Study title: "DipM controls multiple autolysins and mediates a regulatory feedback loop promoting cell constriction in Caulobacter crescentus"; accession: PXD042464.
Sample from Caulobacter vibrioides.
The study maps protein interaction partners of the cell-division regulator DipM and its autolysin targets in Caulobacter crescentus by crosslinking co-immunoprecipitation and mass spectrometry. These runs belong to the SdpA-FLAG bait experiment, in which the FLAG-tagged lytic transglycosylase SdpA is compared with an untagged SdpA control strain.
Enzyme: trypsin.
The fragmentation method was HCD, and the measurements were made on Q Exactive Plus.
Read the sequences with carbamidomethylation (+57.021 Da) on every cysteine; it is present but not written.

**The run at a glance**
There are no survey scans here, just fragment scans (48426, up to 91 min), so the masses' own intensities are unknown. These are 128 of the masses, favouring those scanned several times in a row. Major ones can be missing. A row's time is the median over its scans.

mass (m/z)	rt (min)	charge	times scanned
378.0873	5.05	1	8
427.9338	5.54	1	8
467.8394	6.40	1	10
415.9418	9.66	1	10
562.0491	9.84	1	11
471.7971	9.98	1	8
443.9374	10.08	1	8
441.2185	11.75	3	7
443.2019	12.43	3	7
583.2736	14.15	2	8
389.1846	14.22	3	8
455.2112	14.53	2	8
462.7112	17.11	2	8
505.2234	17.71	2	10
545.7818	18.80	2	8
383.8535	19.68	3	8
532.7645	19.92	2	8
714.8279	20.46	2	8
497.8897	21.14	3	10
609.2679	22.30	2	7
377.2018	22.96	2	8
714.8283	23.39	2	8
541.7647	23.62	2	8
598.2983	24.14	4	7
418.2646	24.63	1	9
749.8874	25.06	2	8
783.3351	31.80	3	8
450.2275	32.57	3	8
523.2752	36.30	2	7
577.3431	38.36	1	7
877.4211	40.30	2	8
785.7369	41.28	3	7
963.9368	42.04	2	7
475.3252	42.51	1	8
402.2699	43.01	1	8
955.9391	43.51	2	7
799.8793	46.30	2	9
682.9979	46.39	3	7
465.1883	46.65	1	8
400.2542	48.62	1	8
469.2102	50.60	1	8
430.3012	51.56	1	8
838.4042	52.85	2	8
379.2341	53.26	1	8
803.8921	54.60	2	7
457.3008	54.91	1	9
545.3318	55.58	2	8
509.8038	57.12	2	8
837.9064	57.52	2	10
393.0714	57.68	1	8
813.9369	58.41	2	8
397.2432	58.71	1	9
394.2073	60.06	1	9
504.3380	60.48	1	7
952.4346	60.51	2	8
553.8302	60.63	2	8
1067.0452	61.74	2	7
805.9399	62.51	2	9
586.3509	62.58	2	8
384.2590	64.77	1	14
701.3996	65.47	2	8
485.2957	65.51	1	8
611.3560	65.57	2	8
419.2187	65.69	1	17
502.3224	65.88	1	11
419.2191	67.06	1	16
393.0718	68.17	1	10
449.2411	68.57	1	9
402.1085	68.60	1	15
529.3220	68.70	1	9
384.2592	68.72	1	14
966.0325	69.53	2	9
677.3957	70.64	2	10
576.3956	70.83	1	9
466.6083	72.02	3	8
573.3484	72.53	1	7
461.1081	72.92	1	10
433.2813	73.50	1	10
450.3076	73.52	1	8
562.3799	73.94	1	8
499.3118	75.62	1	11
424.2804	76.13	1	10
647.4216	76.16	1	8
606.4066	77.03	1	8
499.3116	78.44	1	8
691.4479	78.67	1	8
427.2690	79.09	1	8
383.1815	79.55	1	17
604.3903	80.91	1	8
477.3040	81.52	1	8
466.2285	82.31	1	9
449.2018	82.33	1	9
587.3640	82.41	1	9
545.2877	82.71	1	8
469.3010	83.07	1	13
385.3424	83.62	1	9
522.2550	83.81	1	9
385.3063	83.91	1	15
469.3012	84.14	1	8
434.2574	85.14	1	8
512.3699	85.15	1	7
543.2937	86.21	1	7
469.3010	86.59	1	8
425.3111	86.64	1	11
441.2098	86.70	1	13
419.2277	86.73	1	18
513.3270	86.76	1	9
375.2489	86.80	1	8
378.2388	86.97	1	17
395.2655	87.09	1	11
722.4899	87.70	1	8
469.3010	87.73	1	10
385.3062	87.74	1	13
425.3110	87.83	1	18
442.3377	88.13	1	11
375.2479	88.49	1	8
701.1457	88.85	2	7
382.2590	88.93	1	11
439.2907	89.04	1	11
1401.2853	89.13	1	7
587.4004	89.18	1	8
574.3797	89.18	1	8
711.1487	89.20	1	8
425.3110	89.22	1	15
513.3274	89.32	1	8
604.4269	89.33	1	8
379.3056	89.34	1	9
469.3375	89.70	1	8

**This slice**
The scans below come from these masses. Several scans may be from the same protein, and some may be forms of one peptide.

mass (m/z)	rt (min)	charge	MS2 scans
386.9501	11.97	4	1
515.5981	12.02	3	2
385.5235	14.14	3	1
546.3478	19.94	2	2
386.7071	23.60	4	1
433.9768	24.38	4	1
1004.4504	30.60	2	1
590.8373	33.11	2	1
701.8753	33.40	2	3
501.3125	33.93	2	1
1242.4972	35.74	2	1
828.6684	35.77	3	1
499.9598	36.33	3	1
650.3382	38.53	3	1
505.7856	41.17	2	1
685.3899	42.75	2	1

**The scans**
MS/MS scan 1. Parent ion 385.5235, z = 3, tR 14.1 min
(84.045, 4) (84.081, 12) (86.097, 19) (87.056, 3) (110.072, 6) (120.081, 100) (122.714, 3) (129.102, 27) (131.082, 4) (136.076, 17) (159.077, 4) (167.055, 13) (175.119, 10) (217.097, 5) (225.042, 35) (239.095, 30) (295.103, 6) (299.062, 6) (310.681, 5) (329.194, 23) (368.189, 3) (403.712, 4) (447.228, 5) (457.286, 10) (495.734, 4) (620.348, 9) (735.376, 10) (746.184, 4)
Interpreted peaks:
175.119 → y1
329.194 → y3
457.286 → y4
620.348 → y5
310.681 → y5++
735.376 → y6
368.189 → y6++
403.712 → y7++
447.228 → y8++
495.734 → y9-NH3++
131.082 → int. SA-CO
159.077 → int. SA
84.081 → immonium K-NH3
87.056 → immonium N
120.081 → immonium F
136.076 → immonium Y
Leading candidate: FNSADYKGPR (near certain)

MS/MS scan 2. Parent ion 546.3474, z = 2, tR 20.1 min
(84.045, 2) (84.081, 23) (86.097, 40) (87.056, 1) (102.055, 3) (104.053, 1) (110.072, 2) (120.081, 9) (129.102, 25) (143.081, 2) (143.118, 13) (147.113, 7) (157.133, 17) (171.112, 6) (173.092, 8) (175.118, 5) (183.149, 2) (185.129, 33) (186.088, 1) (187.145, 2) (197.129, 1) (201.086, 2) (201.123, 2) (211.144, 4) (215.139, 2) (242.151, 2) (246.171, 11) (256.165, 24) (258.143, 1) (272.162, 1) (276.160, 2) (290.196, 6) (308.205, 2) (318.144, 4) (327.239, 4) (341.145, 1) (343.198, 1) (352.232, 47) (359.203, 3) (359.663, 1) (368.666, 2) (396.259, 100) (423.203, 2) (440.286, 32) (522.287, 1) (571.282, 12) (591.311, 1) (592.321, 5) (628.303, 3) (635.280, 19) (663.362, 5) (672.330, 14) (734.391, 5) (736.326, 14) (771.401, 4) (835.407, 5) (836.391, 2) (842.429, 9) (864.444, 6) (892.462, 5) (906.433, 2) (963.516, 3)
Interpreted peaks: -
Leading candidate: unidentified
Several fragments fit a peptide of similar m/z: LAAVTPDM(ox)TR/2 at m/z 545.78, with y1 175.118, b2 185.129, b3 256.165, y3 423.203, y5 635.280, y6 736.326, y8 906.433

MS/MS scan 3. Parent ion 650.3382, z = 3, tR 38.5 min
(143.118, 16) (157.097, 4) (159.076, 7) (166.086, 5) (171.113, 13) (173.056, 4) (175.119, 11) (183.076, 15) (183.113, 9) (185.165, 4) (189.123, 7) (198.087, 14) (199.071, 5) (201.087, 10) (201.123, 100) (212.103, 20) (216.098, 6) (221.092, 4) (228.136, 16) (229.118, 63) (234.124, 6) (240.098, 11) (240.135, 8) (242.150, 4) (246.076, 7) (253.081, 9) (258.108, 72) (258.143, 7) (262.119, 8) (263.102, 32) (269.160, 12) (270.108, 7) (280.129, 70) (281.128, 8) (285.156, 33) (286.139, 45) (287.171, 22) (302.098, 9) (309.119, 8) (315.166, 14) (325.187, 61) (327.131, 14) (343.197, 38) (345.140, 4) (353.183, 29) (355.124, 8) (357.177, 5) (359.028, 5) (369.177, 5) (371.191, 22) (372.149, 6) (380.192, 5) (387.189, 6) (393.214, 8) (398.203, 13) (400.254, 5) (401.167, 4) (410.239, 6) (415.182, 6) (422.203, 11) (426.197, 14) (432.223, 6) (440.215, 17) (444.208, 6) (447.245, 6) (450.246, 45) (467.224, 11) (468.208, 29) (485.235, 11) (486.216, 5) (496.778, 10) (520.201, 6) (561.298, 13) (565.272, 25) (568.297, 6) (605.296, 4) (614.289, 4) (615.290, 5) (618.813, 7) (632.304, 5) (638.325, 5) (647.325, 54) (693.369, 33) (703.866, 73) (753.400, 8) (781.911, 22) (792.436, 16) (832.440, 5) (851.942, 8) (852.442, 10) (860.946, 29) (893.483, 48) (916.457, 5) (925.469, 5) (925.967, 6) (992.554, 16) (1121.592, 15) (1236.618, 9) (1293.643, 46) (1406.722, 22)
Interpreted peaks:
175.119 → y1
450.246 → y4
565.272 → y5
693.369 → y6
792.436 → y7
893.483 → y8
447.245 → y8++
992.554 → y9
496.778 → y9++
1121.592 → y10
561.298 → y10++
1236.618 → y11
618.813 → y11++
1293.643 → y12
647.325 → y12++
1406.722 → y13
703.866 → y13++
753.400 → y14++
781.911 → y15++
832.440 → y16++
860.946 → y17++
925.469 → y18++
229.118 → b2
286.139 → b3
387.189 → b4
444.208 → b5
638.325 → y12-H2O++
851.942 → y17-H2O++
916.457 → y18-H2O++
369.177 → b4-H2O
426.197 → b5-H2O
201.123 → a2
258.143 → a3
143.118 → int. LG-CO
157.097 → int. GV
159.076 → int. GT
171.113 → int. LG
173.056 → int. GD
198.087 → int. GTG-H2O
216.098 → int. GTG
302.098 → int. GDE
315.166 → int. GTGV
343.197 → int. VKD
345.140 → int. EGTG
401.167 → int. GDEV
415.182 → int. LGDE
852.442 → y17-H2O++ 13C
925.967 → y18++ 13C
Leading candidate: VEGTGVLGDEVTVKDGFAR (near certain)

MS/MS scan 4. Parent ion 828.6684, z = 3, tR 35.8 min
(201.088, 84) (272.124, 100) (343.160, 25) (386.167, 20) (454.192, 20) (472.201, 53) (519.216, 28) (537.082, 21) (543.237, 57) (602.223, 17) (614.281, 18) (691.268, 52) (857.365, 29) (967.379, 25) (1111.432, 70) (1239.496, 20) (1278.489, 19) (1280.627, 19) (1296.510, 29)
Interpreted peaks:
519.216 → y4
691.268 → y6
967.379 → y8
1111.432 → y10
1239.496 → y12
1296.510 → y13
272.124 → b3
343.160 → b4
472.201 → b5
543.237 → b6
614.281 → b7
857.365 → b9
201.088 → y2-H2O
1278.489 → y13-H2O
454.192 → b5-H2O
386.167 → int. AAQD
Leading candidate: AAEAEAAQDMAEGGAGSFEGDHYEA (near certain)

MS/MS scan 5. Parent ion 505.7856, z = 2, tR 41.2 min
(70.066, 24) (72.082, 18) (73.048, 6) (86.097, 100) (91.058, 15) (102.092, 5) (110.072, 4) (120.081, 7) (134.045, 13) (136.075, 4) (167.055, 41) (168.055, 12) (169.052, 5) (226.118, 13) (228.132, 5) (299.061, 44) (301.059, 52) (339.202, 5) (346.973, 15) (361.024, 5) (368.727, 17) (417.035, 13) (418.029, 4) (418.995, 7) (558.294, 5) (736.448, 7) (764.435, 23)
Interpreted peaks:
558.294 → y5
70.066 → immonium P
72.082 → immonium V
86.097 → immonium L/I
Leading candidate: (ac)-TVIPPSAQR (long shot)

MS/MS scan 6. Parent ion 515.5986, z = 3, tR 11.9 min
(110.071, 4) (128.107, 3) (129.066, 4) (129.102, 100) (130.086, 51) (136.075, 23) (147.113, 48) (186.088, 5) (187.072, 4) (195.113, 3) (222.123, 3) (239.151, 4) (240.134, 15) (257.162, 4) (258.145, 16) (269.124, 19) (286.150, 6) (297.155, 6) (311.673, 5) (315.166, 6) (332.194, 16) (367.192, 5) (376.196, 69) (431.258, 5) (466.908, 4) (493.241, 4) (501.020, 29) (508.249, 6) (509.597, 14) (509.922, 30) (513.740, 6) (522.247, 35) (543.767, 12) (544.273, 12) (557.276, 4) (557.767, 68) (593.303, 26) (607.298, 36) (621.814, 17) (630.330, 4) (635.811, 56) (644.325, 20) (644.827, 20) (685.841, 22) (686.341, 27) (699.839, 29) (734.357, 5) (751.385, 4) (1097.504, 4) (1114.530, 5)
Interpreted peaks:
147.113 → y1
332.194 → y3
431.258 → y4
630.330 → y11++
286.150 → b2
751.385 → b6
376.196 → b6++
522.247 → b8++
1114.530 → b9
557.767 → b9++
607.298 → b10++
635.811 → b11++
699.839 → b12++
129.102 → y1-H2O
130.086 → y1-NH3
257.162 → y2-H2O
258.145 → y2-NH3
315.166 → y3-NH3
621.814 → y11-NH3++
269.124 → b2-NH3
734.357 → b6-NH3
367.192 → b6-H2O++
513.740 → b8-NH3++
1097.504 → b9-NH3
509.597 → p-H2O+++
509.922 → p-NH3+++
186.088 → int. GQ
136.075 → immonium Y
Leading candidate: ERPRPDYEAVGQK (near certain)

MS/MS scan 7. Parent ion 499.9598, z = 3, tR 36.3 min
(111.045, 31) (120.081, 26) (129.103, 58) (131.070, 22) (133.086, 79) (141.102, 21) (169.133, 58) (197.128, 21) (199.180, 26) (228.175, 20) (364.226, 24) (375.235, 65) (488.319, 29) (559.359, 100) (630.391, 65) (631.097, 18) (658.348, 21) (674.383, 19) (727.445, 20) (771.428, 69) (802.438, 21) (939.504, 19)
Interpreted peaks:
375.235 → y3
488.319 → y4
559.359 → y5
630.391 → y6
727.445 → y7
364.226 → y7++
771.428 → b7
939.504 → b9
169.133 → b3-H2O++
Leading candidate: KILETEGPAALSLR (very likely)

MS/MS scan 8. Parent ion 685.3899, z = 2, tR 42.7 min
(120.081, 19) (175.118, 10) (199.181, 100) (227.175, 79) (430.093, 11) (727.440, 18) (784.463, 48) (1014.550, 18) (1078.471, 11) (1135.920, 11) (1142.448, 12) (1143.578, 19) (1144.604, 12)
Interpreted peaks:
175.118 → y1
727.440 → y7
784.463 → y8
1014.550 → y10
1143.578 → y11
227.175 → b2
199.181 → a2
Leading candidate: ILETEGPAALSLR (very likely)

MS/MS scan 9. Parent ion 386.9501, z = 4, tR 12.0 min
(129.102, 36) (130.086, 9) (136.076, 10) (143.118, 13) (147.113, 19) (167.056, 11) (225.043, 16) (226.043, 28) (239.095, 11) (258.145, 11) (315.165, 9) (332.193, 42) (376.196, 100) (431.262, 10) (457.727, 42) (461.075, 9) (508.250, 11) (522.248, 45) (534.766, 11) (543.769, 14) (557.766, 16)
Same neutral mass as scan 6, in a different charge state and at about the same time. The peaks in common include scan 6's b6++, b8++, b9++, y1, y3 and y4.
Interpreted peaks:
147.113 → y1
332.193 → y3
431.262 → y4
376.196 → b6++
457.727 → b7++
522.248 → b8++
557.766 → b9++
129.102 → y1-H2O
130.086 → y1-NH3
258.145 → y2-NH3
315.165 → y3-NH3
136.076 → immonium Y
Leading candidate: ERPRPDYEAVGQK (near certain)

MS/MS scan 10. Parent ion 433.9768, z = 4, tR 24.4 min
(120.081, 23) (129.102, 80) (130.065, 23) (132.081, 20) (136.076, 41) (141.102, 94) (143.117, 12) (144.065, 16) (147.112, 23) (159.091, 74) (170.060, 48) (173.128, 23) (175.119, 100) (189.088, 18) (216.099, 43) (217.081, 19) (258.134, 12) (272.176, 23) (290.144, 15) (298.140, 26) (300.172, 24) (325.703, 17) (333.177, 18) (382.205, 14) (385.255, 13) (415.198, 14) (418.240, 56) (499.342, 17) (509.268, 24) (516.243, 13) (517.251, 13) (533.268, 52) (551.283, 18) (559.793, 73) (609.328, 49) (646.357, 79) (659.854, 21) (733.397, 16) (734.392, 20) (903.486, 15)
Interpreted peaks:
175.119 → y1
290.144 → y2
418.240 → y3
533.268 → y4
646.357 → y5
903.486 → y7
509.268 → y8++
559.793 → y9++
609.328 → y10++
659.854 → y11++
300.172 → b2
415.198 → b3
516.243 → b4
258.134 → y4-H2O++
551.283 → y9-NH3++
272.176 → a2
189.088 → int. DT-CO
216.099 → int. TN
217.081 → int. DT
159.091 → immonium W
Leading candidate: LWDTVTNEKLDKDR (near certain)

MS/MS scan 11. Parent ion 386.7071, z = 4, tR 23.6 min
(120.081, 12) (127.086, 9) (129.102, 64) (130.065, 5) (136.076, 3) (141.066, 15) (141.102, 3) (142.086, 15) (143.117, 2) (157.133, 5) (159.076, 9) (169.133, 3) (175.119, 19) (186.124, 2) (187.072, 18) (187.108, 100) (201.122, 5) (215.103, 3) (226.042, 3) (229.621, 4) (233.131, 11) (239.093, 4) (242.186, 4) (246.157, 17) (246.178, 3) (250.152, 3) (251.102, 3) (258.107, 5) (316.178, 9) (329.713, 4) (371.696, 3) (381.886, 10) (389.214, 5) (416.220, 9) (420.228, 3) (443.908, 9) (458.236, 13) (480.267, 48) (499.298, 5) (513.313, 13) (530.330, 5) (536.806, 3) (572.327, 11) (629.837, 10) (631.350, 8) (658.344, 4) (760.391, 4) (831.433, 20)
Interpreted peaks:
175.119 → y1
389.214 → y3
631.350 → y6
316.178 → y6++
760.391 → y7
831.433 → y8
416.220 → y8++
480.267 → y9++
536.806 → y10++
572.327 → y11++
381.886 → y11+++
629.837 → y12++
420.228 → y12+++
443.908 → y13+++
215.103 → b2
499.298 → y4-H2O
250.152 → y4-H2O++
371.696 → y7-H2O++
187.108 → a2
159.076 → int. AD-CO
186.124 → int. GK
187.072 → int. AD
242.186 → int. IK
258.107 → int. ADA
Leading candidate: DVADAIKAEGGKVDR (near certain)

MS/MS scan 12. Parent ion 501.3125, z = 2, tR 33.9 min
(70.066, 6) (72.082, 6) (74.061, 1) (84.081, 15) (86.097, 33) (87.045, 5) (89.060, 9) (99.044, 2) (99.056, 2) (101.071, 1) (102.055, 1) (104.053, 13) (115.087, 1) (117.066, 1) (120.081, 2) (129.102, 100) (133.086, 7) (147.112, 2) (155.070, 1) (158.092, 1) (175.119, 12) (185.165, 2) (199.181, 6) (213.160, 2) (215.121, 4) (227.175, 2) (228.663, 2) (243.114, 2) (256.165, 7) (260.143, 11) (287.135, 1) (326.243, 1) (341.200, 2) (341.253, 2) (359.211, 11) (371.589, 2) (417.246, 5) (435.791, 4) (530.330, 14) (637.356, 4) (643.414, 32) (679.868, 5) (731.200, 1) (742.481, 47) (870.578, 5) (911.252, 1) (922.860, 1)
Interpreted peaks:
175.119 → y1
417.246 → y3
530.330 → y4
643.414 → y5
742.481 → y6
870.578 → y7
435.791 → y7++
260.143 → b2
359.211 → b3
158.092 → y1-NH3
287.135 → y2-NH3
243.114 → b2-NH3
341.200 → b3-H2O
185.165 → int. VI-CO
199.181 → int. IL-CO
213.160 → int. VI
227.175 → int. IL
326.243 → int. VIL
341.253 → int. KVI
72.082 → immonium V
84.081 → immonium K-NH3
86.097 → immonium L/I
102.055 → immonium E
104.053 → immonium M
Leading candidate: MKVILLER (near certain)

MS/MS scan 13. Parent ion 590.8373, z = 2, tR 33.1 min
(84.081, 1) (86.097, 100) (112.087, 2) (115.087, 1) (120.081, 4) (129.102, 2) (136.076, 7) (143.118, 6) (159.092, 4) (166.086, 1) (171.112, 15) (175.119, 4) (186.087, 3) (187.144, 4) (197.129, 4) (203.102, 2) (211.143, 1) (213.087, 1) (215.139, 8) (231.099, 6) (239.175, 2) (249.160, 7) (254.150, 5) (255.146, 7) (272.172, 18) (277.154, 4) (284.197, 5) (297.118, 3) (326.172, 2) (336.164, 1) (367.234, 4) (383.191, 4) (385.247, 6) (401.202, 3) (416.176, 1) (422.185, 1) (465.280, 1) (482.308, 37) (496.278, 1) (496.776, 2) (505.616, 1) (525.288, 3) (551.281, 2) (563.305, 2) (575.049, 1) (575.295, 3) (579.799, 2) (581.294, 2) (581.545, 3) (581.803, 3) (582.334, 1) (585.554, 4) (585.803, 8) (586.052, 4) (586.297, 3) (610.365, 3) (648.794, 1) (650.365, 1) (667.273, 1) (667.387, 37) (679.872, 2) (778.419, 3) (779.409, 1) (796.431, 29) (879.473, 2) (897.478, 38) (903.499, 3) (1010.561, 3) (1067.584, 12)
Interpreted peaks:
175.119 → y1
272.172 → y2
482.308 → y4
610.365 → y5
667.387 → y6
897.478 → y8
1010.561 → y9
1067.584 → y10
171.112 → b2
284.197 → b3
385.247 → b4
255.146 → y2-NH3
465.280 → y4-NH3
650.365 → y6-NH3
779.409 → y7-NH3
879.473 → y8-H2O
496.776 → y9-H2O++
525.288 → y10-H2O++
367.234 → b4-H2O
496.278 → b5-H2O
143.118 → a2
186.087 → int. GQ
187.144 → int. LT-CO
197.129 → int. LT-H2O
203.102 → int. TE-CO
211.143 → int. PL
213.087 → int. TE-H2O
215.139 → int. LT
231.099 → int. TE
401.202 → int. GLTE
416.176 → int. TEGQ
86.097 → immonium L/I
112.087 → immonium R-NH3
Leading candidate: LGLTEGQPLPR (near certain)

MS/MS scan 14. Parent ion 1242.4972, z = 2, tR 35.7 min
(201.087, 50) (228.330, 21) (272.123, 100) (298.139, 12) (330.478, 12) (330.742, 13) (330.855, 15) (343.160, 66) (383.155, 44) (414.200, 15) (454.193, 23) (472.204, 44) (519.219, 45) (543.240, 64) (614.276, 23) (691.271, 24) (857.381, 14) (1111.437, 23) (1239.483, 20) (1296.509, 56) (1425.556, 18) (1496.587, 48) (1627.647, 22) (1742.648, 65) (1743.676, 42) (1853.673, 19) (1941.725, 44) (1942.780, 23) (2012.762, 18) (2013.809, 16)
Same neutral mass as scan 4, at another charge and at about the same time. Shared peaks include that scan's b5, b6, b7, y4, y6, y10, y12 and y13.
Interpreted peaks:
519.219 → y4
691.271 → y6
1111.437 → y10
1239.483 → y12
1296.509 → y13
1425.556 → y14
1496.587 → y15
1627.647 → y16
1742.648 → y17
1941.725 → y19
2012.762 → y20
272.123 → b3
343.160 → b4
472.204 → b5
543.240 → b6
614.276 → b7
201.087 → y2-H2O
1853.673 → y18-NH3
454.193 → b5-H2O
Leading candidate: AAEAEAAQDMAEGGAGSFEGDHYEA (near certain)

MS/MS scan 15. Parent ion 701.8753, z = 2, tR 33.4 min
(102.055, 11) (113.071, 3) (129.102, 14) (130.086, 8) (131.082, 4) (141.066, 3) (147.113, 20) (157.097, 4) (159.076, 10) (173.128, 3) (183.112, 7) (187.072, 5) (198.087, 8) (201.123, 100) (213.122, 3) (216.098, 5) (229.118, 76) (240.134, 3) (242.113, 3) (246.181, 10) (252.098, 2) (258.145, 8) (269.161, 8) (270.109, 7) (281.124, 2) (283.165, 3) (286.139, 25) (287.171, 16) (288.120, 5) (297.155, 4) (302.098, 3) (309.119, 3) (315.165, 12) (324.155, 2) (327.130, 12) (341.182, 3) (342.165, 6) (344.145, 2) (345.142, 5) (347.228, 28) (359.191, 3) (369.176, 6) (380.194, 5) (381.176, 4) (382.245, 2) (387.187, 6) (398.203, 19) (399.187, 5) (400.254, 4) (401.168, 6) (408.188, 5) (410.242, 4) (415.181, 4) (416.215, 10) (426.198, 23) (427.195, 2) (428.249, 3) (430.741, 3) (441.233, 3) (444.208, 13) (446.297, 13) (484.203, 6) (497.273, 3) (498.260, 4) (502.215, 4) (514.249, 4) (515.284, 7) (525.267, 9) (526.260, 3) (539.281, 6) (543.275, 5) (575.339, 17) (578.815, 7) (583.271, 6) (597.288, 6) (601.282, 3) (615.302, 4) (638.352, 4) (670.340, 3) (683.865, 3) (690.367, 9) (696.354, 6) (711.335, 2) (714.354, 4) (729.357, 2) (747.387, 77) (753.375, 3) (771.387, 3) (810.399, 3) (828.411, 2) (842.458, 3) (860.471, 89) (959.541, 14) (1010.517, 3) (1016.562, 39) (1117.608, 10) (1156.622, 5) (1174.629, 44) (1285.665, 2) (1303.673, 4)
Compared with scan 3, this peptide measures about 546.26 Da lighter. Recurring here: scan 3's b2, b3, b4 and b5. Moved by the same mass: that scan's y6 to 147.113 (y1 here), y7 to 246.181 (y2 here), y8 to 347.228 (y3 here), y9 to 446.297 (y4 here), y10 to 575.339 (y5 here).
Interpreted peaks:
147.113 → y1
246.181 → y2
347.228 → y3
446.297 → y4
575.339 → y5
690.367 → y6
747.387 → y7
860.471 → y8
430.741 → y8++
959.541 → y9
1016.562 → y10
1117.608 → y11
1174.629 → y12
1303.673 → y13
229.118 → b2
286.139 → b3
387.187 → b4
444.208 → b5
543.275 → b6
828.411 → b9
129.102 → y1-H2O
130.086 → y1-NH3
842.458 → y8-H2O
1156.622 → y12-H2O
578.815 → y12-H2O++
1285.665 → y13-H2O
369.176 → b4-H2O
426.198 → b5-H2O
525.267 → b6-H2O
638.352 → b7-H2O
810.399 → b9-H2O
201.123 → a2
258.145 → a3
359.191 → a4
416.215 → a5
515.284 → a6
131.082 → int. GT-CO
141.066 → int. GT-H2O
157.097 → int. GV
159.076 → int. GT
187.072 → int. EG
198.087 → int. GTG-H2O
216.098 → int. GTG
270.109 → int. EGT-H2O
288.120 → int. EGT
302.098 → int. GDE
315.165 → int. GTGV
344.145 → int. DEV
345.142 → int. EGTG
401.168 → int. GDEV
415.181 → int. LGDE
102.055 → immonium E
Leading candidate: VEGTGVLGDEVTVK (near certain)

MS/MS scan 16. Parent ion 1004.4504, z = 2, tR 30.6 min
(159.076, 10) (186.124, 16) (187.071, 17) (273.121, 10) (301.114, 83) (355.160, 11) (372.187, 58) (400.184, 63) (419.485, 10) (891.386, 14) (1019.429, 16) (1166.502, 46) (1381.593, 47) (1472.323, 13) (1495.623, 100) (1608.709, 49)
Interpreted peaks:
1019.429 → y9
1166.502 → y10
1381.593 → y12
1495.623 → y13
1608.709 → y14
187.071 → b2
301.114 → b3
400.184 → b4
159.076 → a2
273.121 → a3
372.187 → a4
Leading candidate: GENVINSQFEEDRAAEAE (very likely)

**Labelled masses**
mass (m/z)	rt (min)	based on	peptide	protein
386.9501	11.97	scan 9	ERPRPDYEAVGQK	Beta-barrel porin type 2 (A0A0H3C3X1)
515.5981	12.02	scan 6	ERPRPDYEAVGQK	Beta-barrel porin type 2 (A0A0H3C3X1)
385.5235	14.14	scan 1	FNSADYKGPR	cleD
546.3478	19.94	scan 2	not assigned	-
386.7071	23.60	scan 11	DVADAIKAEGGKVDR	rplI
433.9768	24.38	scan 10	LWDTVTNEKLDKDR	purC1
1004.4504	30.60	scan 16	GENVINSQFEEDRAAEAE	rplI
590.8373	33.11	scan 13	LGLTEGQPLPR	purC1
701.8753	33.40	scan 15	VEGTGVLGDEVTVK	rplI
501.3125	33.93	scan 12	MKVILLER	rplI
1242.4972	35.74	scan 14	AAEAEAAQDMAEGGAGSFEGDHYEA	rplI
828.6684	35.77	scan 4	AAEAEAAQDMAEGGAGSFEGDHYEA	rplI
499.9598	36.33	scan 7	KILETEGPAALSLR	Transcriptional regulator, TetR family (Q9A690)
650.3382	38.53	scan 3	VEGTGVLGDEVTVKDGFAR	rplI
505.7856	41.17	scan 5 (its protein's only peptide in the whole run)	(ac)-TVIPPSAQR (only a guess)	CRP-family transcription regulator (A0A0H3C6P7), if the peptide is right (rests on one peptide)
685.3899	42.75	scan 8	ILETEGPAALSLR	Transcriptional regulator, TetR family (Q9A690)

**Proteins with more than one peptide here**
- Scans 3, 4, 11, 12, 14, 15 and 16: 6 peptides of Large ribosomal subunit protein bL9 (rplI, B8GVN4). These scans cover residues 1-27, 97-111 and 157-194 of its 194 residues.
- Scans 7 and 8: 2 peptides of Transcriptional regulator, TetR family (CC_2204, Q9A690). These scans cover residues 32-45 of its 215 residues.
- Scans 10 and 13: 2 peptides of Phosphoribosylaminoimidazole-succinocarboxamide synthase 1 (purC1, Q9A5F9). These scans cover residues 106-116 and 205-218 of its 252 residues.